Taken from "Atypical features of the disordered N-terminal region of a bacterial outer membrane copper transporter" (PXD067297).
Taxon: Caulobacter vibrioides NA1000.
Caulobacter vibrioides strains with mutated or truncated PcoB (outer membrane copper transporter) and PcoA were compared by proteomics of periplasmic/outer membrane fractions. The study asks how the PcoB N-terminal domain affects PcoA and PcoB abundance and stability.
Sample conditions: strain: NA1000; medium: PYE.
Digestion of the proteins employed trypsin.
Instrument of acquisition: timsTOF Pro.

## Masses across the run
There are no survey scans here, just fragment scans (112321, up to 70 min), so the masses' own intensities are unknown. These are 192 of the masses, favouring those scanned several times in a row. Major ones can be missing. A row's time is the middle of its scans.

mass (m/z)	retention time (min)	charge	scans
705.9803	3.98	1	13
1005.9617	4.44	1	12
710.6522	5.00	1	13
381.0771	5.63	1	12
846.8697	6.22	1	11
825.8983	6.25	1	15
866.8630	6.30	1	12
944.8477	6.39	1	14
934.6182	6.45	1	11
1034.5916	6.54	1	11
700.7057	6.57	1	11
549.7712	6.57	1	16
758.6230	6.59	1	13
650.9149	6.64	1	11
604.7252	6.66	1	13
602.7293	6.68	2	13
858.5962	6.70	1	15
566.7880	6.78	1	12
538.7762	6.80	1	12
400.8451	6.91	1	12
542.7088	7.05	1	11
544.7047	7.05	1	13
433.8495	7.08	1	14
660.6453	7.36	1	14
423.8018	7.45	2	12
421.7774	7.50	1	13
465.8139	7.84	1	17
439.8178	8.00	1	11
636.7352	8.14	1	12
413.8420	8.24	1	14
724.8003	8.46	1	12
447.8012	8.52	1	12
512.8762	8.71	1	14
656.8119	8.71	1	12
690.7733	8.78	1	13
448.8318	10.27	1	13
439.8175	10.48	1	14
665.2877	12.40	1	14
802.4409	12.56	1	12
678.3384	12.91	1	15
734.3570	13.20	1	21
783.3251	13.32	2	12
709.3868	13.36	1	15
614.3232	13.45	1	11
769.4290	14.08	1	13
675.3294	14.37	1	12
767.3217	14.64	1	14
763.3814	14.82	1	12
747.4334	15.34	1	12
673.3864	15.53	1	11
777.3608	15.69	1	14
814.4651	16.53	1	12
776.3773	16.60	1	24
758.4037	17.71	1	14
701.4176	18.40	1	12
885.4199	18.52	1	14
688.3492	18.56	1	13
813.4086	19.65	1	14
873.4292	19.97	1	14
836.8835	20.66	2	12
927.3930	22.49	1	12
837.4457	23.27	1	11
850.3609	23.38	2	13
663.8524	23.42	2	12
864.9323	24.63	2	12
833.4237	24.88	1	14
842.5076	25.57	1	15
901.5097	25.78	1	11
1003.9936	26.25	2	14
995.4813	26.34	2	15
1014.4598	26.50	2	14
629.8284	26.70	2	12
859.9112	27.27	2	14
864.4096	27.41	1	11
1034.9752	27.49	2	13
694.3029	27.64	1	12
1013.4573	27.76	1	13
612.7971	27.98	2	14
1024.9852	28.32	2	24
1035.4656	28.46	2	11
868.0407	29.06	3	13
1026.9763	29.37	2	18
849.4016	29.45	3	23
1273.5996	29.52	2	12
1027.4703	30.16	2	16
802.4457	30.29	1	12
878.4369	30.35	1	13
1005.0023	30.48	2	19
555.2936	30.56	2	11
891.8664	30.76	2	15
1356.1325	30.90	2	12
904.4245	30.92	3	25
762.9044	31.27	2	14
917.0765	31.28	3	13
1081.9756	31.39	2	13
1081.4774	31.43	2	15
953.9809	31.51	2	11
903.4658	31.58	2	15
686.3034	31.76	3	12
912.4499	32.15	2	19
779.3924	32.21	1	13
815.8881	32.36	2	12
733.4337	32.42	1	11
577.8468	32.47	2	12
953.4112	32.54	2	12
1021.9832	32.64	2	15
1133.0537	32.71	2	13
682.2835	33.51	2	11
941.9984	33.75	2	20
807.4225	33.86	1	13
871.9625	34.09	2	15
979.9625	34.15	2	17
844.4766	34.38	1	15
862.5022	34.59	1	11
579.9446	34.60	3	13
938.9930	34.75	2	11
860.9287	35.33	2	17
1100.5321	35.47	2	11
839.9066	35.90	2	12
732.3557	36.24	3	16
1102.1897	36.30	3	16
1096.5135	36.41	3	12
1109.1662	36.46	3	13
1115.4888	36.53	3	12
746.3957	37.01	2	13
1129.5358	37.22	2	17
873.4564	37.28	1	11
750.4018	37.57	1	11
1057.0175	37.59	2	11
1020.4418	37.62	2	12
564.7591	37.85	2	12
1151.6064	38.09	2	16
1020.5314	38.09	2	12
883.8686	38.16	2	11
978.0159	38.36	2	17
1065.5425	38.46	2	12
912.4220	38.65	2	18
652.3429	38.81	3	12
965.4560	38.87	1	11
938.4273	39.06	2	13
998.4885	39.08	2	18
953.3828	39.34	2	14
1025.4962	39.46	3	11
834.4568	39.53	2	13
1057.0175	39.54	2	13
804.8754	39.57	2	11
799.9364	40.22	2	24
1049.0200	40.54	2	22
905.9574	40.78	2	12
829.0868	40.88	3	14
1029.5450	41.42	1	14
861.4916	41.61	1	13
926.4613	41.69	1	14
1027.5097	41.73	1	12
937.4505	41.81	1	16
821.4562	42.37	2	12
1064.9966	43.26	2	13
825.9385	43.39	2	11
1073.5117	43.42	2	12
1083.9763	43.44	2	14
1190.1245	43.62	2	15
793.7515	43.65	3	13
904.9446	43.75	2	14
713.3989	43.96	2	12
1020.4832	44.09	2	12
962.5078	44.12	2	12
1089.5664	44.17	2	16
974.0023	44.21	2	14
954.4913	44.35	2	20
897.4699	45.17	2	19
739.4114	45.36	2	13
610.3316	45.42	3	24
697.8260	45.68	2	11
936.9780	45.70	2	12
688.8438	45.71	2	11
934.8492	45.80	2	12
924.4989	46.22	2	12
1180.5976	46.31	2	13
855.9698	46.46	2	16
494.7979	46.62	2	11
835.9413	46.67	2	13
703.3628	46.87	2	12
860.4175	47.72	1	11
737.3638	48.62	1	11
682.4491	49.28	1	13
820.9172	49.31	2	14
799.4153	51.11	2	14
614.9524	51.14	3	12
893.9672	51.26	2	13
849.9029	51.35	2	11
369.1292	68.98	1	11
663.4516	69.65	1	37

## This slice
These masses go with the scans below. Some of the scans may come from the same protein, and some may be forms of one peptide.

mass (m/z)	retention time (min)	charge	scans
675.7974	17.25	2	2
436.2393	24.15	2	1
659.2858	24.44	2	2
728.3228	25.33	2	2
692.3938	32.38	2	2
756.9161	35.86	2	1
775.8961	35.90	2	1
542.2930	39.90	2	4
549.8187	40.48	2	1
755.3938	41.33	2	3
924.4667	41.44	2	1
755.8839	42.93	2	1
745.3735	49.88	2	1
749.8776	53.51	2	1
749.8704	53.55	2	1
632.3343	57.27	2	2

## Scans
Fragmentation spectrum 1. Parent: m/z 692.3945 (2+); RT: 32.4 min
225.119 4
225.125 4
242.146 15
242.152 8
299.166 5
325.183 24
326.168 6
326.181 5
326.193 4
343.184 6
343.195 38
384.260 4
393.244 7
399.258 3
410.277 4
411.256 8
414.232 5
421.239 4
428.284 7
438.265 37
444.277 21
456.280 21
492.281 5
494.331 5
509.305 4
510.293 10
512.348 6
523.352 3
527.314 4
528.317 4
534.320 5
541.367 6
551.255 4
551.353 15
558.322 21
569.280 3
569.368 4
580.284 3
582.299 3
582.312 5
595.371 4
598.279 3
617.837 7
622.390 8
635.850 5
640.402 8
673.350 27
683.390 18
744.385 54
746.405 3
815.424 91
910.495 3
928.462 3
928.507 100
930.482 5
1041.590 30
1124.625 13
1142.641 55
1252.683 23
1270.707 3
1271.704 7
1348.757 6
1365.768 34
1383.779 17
Fragment matches: 444.277 [y4] | 558.322 [y5 +N] | 673.350 [y6 +D] | 744.385 [y7 +A] | 815.424 [y8 +A] | 928.507 [y9 +L] | 1041.590 [y10 +I] | 1142.641 [y11 +T] | 1270.707 [y12 +Q] | 635.850 [y12^2+] | 242.152 [b2 +IQ] | 343.195 [b3 +T] | 456.280 [b4 +I] | 569.368 [b5 +L] | 640.402 [b6 +A] | 910.495 [y9-H2O] | 1124.625 [y11-H2O] | 1252.683 [y12-H2O] | 225.125 [b2-NH3] | 325.183 [b3-H2O] | 326.168 [b3-NH3] | 438.265 [b4-H2O] | 551.353 [b5-H2O] | 622.390 [b6-H2O] | 428.284 [a4] | 541.367 [a5] | 683.390 [parent-H2O^2+] | 1383.779 [parent] | 399.258 [int. TILA]
Peptide: IQTILAADNPVTK
Reliability: secure, 99%
Source protein: N-succinylarginine dihydrolase 1 (astB1, Q9AAL4)

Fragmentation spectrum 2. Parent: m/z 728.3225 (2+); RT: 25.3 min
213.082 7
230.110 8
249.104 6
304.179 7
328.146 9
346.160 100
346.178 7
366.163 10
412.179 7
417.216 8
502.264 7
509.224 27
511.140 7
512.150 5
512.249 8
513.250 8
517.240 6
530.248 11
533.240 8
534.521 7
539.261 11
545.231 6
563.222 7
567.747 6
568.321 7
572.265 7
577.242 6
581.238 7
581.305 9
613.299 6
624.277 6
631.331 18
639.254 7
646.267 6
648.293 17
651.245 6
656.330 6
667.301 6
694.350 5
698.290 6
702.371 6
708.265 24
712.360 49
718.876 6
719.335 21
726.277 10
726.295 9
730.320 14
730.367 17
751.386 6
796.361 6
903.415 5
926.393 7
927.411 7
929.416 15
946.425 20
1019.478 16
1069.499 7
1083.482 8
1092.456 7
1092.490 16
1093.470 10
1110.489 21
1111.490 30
Fragment matches: 249.104 [y2 +TE] | 346.160 [y3 +P] | 509.224 [y4 +Y] | 726.277 [y6 +GC[Carbamidomethyl]] | 926.393 [y8 +TV] | 530.248 [b6] | 730.367 [b8 +TV] | 1110.489 [b11 +GC[Carbamidomethyl]Y] | 328.146 [y3-H2O] | 651.245 [y5-H2O] | 708.265 [y6-H2O] | 412.179 [b5-NH3] | 512.249 [b6-H2O] | 613.299 [b7-H2O] | 712.360 [b8-H2O] | 929.416 [b10-H2O] | 1092.490 [b11-H2O] | 1093.470 [b11-NH3] | 502.264 [a6]
Peptide: GSGVQTTVGC[Carbamidomethyl]YPTE
Reliability: probable, 90%
Source protein: Ferrochelatase (hemH, B8GW40)

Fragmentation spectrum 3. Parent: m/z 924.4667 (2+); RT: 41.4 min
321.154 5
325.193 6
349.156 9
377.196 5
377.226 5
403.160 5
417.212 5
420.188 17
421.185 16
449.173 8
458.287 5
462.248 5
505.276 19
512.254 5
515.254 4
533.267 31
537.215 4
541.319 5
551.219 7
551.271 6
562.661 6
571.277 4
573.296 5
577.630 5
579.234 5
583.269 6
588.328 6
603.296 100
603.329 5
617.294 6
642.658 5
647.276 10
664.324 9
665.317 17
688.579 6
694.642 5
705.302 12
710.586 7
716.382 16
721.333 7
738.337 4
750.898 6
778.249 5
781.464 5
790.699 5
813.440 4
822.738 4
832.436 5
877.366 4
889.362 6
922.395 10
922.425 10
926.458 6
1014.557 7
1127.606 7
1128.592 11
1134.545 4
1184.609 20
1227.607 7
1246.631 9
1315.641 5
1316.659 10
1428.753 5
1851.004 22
Fragment matches: 377.196 [y3 +TEK] | 603.296 [y5 +PE] | 716.382 [y6 +L] | 1127.606 [y11] | 1184.609 [y12 +G] | 1315.641 [y13 +M] | 1428.753 [y14 +I] | 349.156 [b3 +ANY] | 420.188 [b4 +A] | 533.267 [b5 +I] | 664.324 [b6 +M] | 721.333 [b7 +G] | 922.395 [b10 +GGS] | 403.160 [b4-NH3] | 515.254 [b5-H2O] | 647.276 [b6-NH3] | 1227.607 [b13-H2O] | 321.154 [a3] | 505.276 [a5]
Peptide: ANYAIMGGGSPLLPETEK
Reliability: secure, 99%
Source protein: Ferrochelatase (hemH, B8GW40)

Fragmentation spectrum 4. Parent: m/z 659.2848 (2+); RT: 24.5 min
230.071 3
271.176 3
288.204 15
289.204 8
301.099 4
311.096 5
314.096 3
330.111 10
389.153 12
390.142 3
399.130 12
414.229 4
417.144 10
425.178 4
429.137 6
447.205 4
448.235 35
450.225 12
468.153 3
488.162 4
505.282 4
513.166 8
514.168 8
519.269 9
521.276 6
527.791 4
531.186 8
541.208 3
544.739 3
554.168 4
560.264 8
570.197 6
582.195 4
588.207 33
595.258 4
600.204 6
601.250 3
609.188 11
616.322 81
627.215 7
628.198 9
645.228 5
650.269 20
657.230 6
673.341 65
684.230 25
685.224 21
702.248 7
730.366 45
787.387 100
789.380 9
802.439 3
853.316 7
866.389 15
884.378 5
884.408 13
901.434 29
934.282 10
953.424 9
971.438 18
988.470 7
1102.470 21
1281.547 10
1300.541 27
Fragment matches: 288.204 [y2 +LR] | 448.235 [y3 +C[Carbamidomethyl]] | 519.269 [y4 +A] | 616.322 [y5 +P] | 673.341 [y6 +G] | 730.366 [y7 +G] | 787.387 [y8 +G] | 901.434 [y9 +N] | 988.470 [y10 +S] | 330.111 [b3 +[Gln->pyro-Glu]-QSM] | 417.144 [b4 +S] | 531.186 [b5 +N] | 588.207 [b6 +G] | 645.228 [b7 +G] | 702.248 [b8 +G] | 271.176 [y2-NH3] | 884.408 [y9-NH3] | 971.438 [y10-NH3] | 1102.470 [y11-NH3] | 595.258 [y12-NH3^2+] | 399.130 [b4-H2O] | 570.197 [b6-H2O] | 627.215 [b7-H2O] | 628.198 [b7-NH3] | 684.230 [b8-H2O] | 685.224 [b8-NH3] | 853.316 [b10-NH3] | 390.142 [int. MSNG]
Peptide: [Gln->pyro-Glu]-QSMSNGGGPAC[Carbamidomethyl]LR
Reliability: secure, 99%
Source protein: N-succinylarginine dihydrolase 1 (astB1, Q9AAL4)

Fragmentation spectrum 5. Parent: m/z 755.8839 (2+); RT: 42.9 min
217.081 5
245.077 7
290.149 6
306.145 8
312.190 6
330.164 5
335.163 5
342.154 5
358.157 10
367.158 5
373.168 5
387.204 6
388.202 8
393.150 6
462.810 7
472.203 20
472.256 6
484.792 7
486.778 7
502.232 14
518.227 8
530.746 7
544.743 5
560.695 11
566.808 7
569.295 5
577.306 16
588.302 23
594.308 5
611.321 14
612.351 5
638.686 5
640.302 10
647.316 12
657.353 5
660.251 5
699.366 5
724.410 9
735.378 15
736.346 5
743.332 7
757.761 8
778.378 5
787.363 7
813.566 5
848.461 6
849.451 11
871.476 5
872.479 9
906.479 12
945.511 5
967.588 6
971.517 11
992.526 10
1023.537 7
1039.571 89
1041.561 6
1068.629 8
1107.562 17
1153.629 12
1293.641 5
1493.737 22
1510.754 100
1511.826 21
Fragment matches: 611.321 [y5] | 724.410 [y6 +L] | 871.476 [y7 +F] | 1039.571 [y9 +PA] | 1153.629 [y10 +N] | 577.306 [y10^2+] | 245.077 [b2 +DQ[Deamidated]] | 358.157 [b3 +I] | 472.203 [b4 +N] | 640.302 [b6 +PA] | 787.363 [b7 +F] | 594.308 [y5-NH3] | 217.081 [a2] | 330.164 [a3] | 1510.754 [parent]
Peptide: DQ[Deamidated]INPAFLLDHAR
Reliability: probable, 95%
Source protein: N-succinylarginine dihydrolase 1 (astB1, Q9AAL4)

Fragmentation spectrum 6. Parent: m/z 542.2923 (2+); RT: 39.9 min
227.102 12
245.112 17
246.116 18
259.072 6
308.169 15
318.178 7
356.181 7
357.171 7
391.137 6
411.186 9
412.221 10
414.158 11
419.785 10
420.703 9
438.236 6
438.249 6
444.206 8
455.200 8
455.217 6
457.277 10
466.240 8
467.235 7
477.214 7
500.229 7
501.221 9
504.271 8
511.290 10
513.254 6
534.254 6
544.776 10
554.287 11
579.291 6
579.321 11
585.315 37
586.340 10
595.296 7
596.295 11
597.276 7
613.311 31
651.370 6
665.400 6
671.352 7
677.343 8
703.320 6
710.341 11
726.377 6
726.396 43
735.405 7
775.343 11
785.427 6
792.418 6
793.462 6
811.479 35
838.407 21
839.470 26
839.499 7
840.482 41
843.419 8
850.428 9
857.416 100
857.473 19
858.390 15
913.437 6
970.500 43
Fragment matches: 245.112 [y2 +PE] | 710.341 [y7] | 857.416 [y8 +F] | 970.500 [y9 +L] | 726.396 [b7] | 839.470 [b8 +L] | 227.102 [y2-H2O] | 651.370 [b6-H2O] | 811.479 [a8] | 308.169 [int. HGL]
Peptide: LLFSAHGLPE
Reliability: secure, 99%
Source protein: Ferrochelatase (hemH, B8GW40)

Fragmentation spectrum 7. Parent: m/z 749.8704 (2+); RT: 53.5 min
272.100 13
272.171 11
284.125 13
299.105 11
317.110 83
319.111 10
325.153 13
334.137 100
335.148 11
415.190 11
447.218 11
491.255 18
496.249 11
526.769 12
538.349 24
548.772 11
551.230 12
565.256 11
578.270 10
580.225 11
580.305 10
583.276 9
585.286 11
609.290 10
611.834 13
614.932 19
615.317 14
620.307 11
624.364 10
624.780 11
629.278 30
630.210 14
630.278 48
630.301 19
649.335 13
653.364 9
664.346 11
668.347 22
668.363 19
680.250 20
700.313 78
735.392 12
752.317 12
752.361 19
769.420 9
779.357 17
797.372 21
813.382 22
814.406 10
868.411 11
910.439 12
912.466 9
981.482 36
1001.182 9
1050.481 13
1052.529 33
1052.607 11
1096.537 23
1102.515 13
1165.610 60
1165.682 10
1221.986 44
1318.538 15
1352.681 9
Fragment matches: 334.137 [y2 +WE] | 447.218 [y3 +L] | 615.317 [y5 +PA] | 668.363 [b7] | 769.420 [b8 +T] | 981.482 [b10 +DP] | 1052.529 [b11 +A] | 1165.610 [b12 +L] | 813.382 [y7-H2O] | 284.125 [int. DPA] | 629.278 [int. PSDLTD]
Peptide: AIAPSDLTDPALWE
Reliability: favoured, 80%
Source protein: N-succinylarginine dihydrolase 1 (astB1, Q9AAL4), if the peptide is right

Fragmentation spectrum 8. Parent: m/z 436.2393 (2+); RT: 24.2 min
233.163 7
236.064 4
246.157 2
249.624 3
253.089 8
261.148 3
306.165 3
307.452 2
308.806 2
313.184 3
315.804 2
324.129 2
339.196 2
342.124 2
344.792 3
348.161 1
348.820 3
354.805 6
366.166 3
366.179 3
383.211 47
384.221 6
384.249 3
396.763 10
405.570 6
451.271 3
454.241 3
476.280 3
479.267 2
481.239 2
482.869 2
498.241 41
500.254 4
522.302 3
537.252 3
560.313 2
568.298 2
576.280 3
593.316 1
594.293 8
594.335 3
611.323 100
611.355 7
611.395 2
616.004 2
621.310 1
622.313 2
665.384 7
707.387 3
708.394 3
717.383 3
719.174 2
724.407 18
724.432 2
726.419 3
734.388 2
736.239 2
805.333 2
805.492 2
Fragment matches: 246.157 [y2 +AR] | 383.211 [y3 +H] | 498.241 [y4 +D] | 249.624 [y4^2+] | 611.323 [y5 +L] | 306.165 [y5^2+] | 724.407 [y6 +L] | 593.316 [y5-H2O] | 594.293 [y5-NH3] | 707.387 [y6-NH3] | 233.163 [a2] | 324.129 [int. DHA] | 366.179 [int. LDH]
Peptide: FLLDHAR
Reliability: secure, 99%
Source protein: N-succinylarginine dihydrolase 1 (astB1, Q9AAL4)

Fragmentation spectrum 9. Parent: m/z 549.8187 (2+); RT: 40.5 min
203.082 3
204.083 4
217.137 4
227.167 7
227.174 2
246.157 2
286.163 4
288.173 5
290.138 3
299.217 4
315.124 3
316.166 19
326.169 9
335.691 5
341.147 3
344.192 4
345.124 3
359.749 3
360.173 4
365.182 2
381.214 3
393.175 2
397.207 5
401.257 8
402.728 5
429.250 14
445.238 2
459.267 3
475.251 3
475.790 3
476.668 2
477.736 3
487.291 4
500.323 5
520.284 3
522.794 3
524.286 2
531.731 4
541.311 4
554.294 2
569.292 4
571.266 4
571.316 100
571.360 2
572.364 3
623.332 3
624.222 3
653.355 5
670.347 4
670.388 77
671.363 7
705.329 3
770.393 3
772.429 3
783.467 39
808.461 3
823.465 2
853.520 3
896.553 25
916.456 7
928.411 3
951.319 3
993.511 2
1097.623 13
Fragment matches: 246.157 [y2 +AR] | 571.316 [y5 +PVE] | 286.163 [y5^2+] | 670.388 [y6 +V] | 335.691 [y6^2+] | 783.467 [y7 +I] | 896.553 [y8 +L] | 203.082 [b2 +MA] | 316.166 [b3 +L] | 429.250 [b4 +I] | 554.294 [y5-NH3] | 653.355 [y6-NH3] | 475.790 [y9-NH3^2+] | 288.173 [a3] | 401.257 [a4] | 541.311 [parent-NH3^2+] | 227.174 [int. LI] | 326.169 [int. PVE] | 397.207 [int. PVEA]
Peptide: MALIVPVEAR
Reliability: secure, 99%
Source protein: N-succinylarginine dihydrolase 1 (astB1, Q9AAL4)

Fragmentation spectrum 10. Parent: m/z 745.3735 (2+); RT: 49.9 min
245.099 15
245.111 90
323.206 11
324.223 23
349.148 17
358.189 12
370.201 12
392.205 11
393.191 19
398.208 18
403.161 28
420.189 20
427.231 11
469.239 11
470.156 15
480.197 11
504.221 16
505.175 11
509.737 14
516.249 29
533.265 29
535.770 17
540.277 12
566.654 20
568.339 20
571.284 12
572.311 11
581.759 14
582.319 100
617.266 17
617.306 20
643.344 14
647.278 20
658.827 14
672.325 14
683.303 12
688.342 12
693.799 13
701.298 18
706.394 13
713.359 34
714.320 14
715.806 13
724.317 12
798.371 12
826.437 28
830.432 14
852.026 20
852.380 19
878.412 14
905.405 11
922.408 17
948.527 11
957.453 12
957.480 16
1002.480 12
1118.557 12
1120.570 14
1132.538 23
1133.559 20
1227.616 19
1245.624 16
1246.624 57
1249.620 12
Compared with scan 3, the neutral mass is about 358.19 Da lighter. The peaks in common include scan 3's b3, b4, b5 and b10. Shifted by that mass: that scan's y5 to 245.111 (y2 here), y12 to 826.437 (y9 here).
Fragment matches: 245.111 [y2 +PE] | 568.339 [y5 +PLL] | 826.437 [y9] | 957.480 [y10 +M] | 349.148 [b3 +ANY] | 420.189 [b4 +A] | 533.265 [b5 +I] | 922.408 [b10] | 1132.538 [b12 +PL] | 1245.624 [b13 +L] | 403.161 [b4-NH3] | 516.249 [b5-NH3] | 647.278 [b6-NH3] | 1227.616 [b13-H2O]
Peptide: ANYAIMGGGSPLLPE
Reliability: secure, 99%
Source protein: Ferrochelatase (hemH, B8GW40)

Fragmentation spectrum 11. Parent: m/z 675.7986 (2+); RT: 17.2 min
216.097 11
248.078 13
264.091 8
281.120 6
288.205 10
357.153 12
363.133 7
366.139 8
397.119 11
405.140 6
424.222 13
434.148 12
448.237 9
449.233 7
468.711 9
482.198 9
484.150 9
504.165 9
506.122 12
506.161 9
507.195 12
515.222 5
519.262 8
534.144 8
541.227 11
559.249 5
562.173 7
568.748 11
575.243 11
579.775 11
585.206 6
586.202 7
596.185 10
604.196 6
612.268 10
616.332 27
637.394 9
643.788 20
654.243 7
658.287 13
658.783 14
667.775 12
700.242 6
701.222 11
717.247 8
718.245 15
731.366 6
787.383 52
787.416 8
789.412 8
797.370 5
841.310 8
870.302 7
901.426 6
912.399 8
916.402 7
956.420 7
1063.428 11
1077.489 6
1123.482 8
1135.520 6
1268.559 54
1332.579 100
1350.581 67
Relative to scan 4, this peptide measures about 33.03 Da heavier. Shared peaks include scan 4's y2, y3, y4, y5, y8 and y9. Shifted by that mass: that scan's b3 to 363.133.
Fragment matches: 288.205 [y2 +LR] | 448.237 [y3 +C[Carbamidomethyl]] | 519.262 [y4 +A] | 616.332 [y5 +P] | 787.383 [y8 +GGG] | 901.426 [y9 +N] | 1135.520 [y11 +M[Oxidation]S] | 216.097 [b2 +QS] | 363.133 [b3 +M[Oxidation]] | 559.249 [y11-H2O^2+] | 604.196 [b6-NH3] | 718.245 [b8-NH3] | 1350.581 [parent]
Peptide: QSM[Oxidation]SNGGGPAC[Carbamidomethyl]LR
Reliability: secure, 99%
Source protein: N-succinylarginine dihydrolase 1 (astB1, Q9AAL4)

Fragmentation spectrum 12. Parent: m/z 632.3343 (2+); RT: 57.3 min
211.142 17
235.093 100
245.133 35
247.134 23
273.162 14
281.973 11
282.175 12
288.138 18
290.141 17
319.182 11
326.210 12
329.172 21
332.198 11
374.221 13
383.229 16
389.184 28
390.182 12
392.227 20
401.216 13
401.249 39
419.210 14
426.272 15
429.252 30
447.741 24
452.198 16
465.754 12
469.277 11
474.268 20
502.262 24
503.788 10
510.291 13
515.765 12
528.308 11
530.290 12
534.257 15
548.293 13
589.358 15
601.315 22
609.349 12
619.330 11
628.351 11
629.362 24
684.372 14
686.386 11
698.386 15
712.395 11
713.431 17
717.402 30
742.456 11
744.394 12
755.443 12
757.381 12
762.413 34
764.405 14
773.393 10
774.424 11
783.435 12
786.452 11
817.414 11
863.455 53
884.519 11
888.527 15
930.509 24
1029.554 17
Fragment matches: 235.093 [y2 +SE] | 762.413 [y7] | 863.455 [y8 +T] | 288.138 [b3 +GVM] | 401.216 [b4 +I] | 502.262 [b5 +T] | 712.395 [b7 +PI] | 783.435 [b8 +A] | 930.509 [b9 +F] | 534.257 [y5-H2O] | 744.394 [y7-H2O] | 755.443 [a8] | 332.198 [int. IAF] | 383.229 [int. TPIA]
Peptide: GVMITPIAFVSE
Reliability: secure, 99%
Source protein: Ferrochelatase (hemH, B8GW40)

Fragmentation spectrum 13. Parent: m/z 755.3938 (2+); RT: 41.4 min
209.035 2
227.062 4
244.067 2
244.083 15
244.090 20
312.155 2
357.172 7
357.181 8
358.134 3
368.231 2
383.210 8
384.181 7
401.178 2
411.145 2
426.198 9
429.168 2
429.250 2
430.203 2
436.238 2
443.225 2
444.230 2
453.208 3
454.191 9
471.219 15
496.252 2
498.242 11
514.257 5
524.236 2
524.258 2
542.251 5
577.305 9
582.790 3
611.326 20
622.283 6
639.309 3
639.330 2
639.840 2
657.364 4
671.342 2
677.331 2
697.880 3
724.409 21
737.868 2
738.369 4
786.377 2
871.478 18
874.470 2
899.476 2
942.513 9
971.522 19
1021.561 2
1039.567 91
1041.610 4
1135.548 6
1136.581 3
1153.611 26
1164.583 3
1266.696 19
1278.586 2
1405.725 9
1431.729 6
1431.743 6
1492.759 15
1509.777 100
Compared with scan 5, the neutral mass is about 0.98 Da lighter. Shared peaks include that scan's y5, y6, y7, y9, y10 and y10^2+. Moved by the same mass: that scan's b2 to 244.090, b3 to 357.181, b4 to 471.219, b6 to 639.309, b7 to 786.377.
Fragment matches: 498.242 [y4] | 611.326 [y5 +L] | 724.409 [y6 +L] | 871.478 [y7 +F] | 436.238 [y7^2+] | 942.513 [y8 +A] | 1039.567 [y9 +P] | 1153.611 [y10 +N] | 577.305 [y10^2+] | 1266.696 [y11 +I] | 697.880 [y12^2+ +Q] | 244.090 [b2 +DQ] | 357.181 [b3 +I] | 471.219 [b4 +N] | 639.309 [b6 +PA] | 786.377 [b7 +F] | 1021.561 [y9-H2O] | 1136.581 [y10-NH3] | 453.208 [b4-H2O] | 454.191 [b4-NH3] | 622.283 [b6-NH3] | 443.225 [a4] | 1509.777 [parent] | 429.250 [int. PAFL] | 657.364 [int. PAFLLD]
Peptide: DQINPAFLLDHAR
Reliability: secure, 99%
Source protein: N-succinylarginine dihydrolase 1 (astB1, Q9AAL4)

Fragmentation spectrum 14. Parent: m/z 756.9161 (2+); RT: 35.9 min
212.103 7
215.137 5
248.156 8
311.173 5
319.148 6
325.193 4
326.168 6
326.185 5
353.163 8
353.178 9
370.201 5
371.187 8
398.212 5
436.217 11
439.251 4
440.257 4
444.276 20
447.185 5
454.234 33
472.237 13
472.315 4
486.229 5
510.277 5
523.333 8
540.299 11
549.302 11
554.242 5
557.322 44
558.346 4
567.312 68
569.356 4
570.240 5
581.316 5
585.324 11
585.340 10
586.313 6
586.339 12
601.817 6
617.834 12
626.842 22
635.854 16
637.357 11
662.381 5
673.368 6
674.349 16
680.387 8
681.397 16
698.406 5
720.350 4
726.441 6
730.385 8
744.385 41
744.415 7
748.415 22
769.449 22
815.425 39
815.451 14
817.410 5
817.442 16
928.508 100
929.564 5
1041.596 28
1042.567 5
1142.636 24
Compared with scan 1, the neutral mass is about 129.04 Da heavier. The peaks in common include that scan's y4, y7, y8, y9, y10, y11 and y12^2+. Shifted by that mass: that scan's b2 to 371.187 (b3 here), b3 to 472.237 (b4 here), b4 to 585.324 (b5 here), b5 to 698.406 (b6 here), b6 to 769.449 (b7 here).
Fragment matches: 248.156 [y2 +TK] | 444.276 [y4 +PV] | 744.385 [y7 +ADN] | 815.425 [y8 +A] | 928.508 [y9 +L] | 1041.596 [y10 +I] | 1142.636 [y11 +T] | 635.854 [y12^2+ +Q] | 371.187 [b3 +EIQ] | 472.237 [b4 +T] | 585.324 [b5 +I] | 698.406 [b6 +L] | 769.449 [b7 +A] | 626.842 [y12-H2O^2+] | 353.178 [b3-H2O] | 454.234 [b4-H2O] | 567.312 [b5-H2O] | 680.387 [b6-H2O] | 215.137 [a2] | 748.415 [parent-NH3^2+] | 212.103 [int. NP] | 311.173 [int. NPV]
Peptide: EIQTILAADNPVTK
Reliability: secure, 99%
Source protein: N-succinylarginine dihydrolase 1 (astB1, Q9AAL4)

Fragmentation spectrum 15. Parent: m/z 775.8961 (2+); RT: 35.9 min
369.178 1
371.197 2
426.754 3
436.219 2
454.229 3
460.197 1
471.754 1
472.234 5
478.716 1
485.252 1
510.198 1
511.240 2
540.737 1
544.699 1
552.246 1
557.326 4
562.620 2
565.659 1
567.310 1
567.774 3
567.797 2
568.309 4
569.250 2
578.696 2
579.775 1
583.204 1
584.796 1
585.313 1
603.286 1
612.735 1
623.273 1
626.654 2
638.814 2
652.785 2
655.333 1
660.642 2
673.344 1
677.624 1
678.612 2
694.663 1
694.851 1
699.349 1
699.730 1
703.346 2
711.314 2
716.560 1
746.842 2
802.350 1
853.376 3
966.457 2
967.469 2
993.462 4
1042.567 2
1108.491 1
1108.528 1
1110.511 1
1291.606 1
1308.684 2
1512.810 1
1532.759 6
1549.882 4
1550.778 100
Fragment matches: 711.314 [y6] | 853.376 [y8 +AA] | 966.457 [y9 +L] | 371.197 [b3 +EIQ] | 472.234 [b4 +T] | 585.313 [b5 +I] | 993.462 [b9] | 1291.606 [y12-NH3] | 454.229 [b4-H2O] | 567.310 [b5-H2O] | 568.309 [b5-NH3] | 557.326 [a5] | 1550.778 [parent] | 967.469 [y9 M+1]
Peptide: EIQTILAADNPVTK with a potassium ion in place of a proton (+37.956 Da); the site is not settled
Reliability: uncertain, 40%
Source protein: N-succinylarginine dihydrolase 1 (astB1, Q9AAL4), if the peptide is right

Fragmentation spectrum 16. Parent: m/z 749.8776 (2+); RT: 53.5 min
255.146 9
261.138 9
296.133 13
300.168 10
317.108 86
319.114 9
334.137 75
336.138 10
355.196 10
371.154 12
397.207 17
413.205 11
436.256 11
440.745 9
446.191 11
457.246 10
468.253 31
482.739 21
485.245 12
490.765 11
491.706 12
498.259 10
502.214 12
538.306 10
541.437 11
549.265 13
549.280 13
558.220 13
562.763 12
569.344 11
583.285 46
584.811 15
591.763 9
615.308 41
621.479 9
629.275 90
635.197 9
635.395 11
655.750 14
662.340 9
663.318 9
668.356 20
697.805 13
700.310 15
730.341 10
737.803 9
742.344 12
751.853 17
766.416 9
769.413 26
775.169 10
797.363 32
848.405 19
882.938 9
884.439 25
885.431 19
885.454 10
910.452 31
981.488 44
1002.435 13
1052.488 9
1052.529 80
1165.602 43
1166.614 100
Fragment matches: 334.137 [y2 +WE] | 615.308 [y5 +PAL] | 730.341 [y6 +D] | 668.356 [b7] | 769.413 [b8 +T] | 884.439 [b9 +D] | 981.488 [b10 +P] | 1052.529 [b11 +A] | 1165.602 [b12 +L] | 371.154 [int. APSD] | 397.207 [int. DPAL] | 413.205 [int. PSDL] | 629.275 [int. PSDLTD]
Peptide: AIAPSDLTDPALWE
Reliability: favoured, 70%
Source protein: N-succinylarginine dihydrolase 1 (astB1, Q9AAL4), if the peptide is right

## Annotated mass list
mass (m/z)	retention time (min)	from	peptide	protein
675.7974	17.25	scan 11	QSM[Oxidation]SNGGGPAC[Carbamidomethyl]LR	astB1
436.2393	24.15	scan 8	FLLDHAR	astB1
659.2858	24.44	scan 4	[Gln->pyro-Glu]-QSMSNGGGPAC[Carbamidomethyl]LR	astB1
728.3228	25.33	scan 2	GSGVQTTVGC[Carbamidomethyl]YPTE	hemH
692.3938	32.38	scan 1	IQTILAADNPVTK	astB1
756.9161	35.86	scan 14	EIQTILAADNPVTK	astB1
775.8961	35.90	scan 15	EIQTILAADNPVTK plus a potassium ion in place of a proton (+37.956 Da), site not determined (only a guess)	astB1, if the peptide is right
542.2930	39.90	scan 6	LLFSAHGLPE	hemH
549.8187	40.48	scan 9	MALIVPVEAR	astB1
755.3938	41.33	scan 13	DQINPAFLLDHAR	astB1
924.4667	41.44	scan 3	ANYAIMGGGSPLLPETEK	hemH
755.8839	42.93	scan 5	DQ[Deamidated]INPAFLLDHAR	astB1
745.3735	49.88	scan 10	ANYAIMGGGSPLLPE	hemH
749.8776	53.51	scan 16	AIAPSDLTDPALWE (uncertain)	astB1, if the peptide is right
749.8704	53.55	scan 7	AIAPSDLTDPALWE (uncertain)	astB1, if the peptide is right
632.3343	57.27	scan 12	GVMITPIAFVSE	hemH

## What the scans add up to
- Scans 1, 4, 5, 8, 9, 11, 13 and 14: 6 peptides of N-succinylarginine dihydrolase 1 (astB1, Q9AAL4). These scans cover residues 307-316, 324-337, 345-357 and 368-380 of its 426 residues. Scans 7, 15 and 16 may belong here too.
- Scans 2, 3, 6, 10 and 12: 5 peptides of Ferrochelatase (hemH, B8GW40). These scans cover residues 59-76, 149-162, 188-197 and 258-269 of its 347 residues.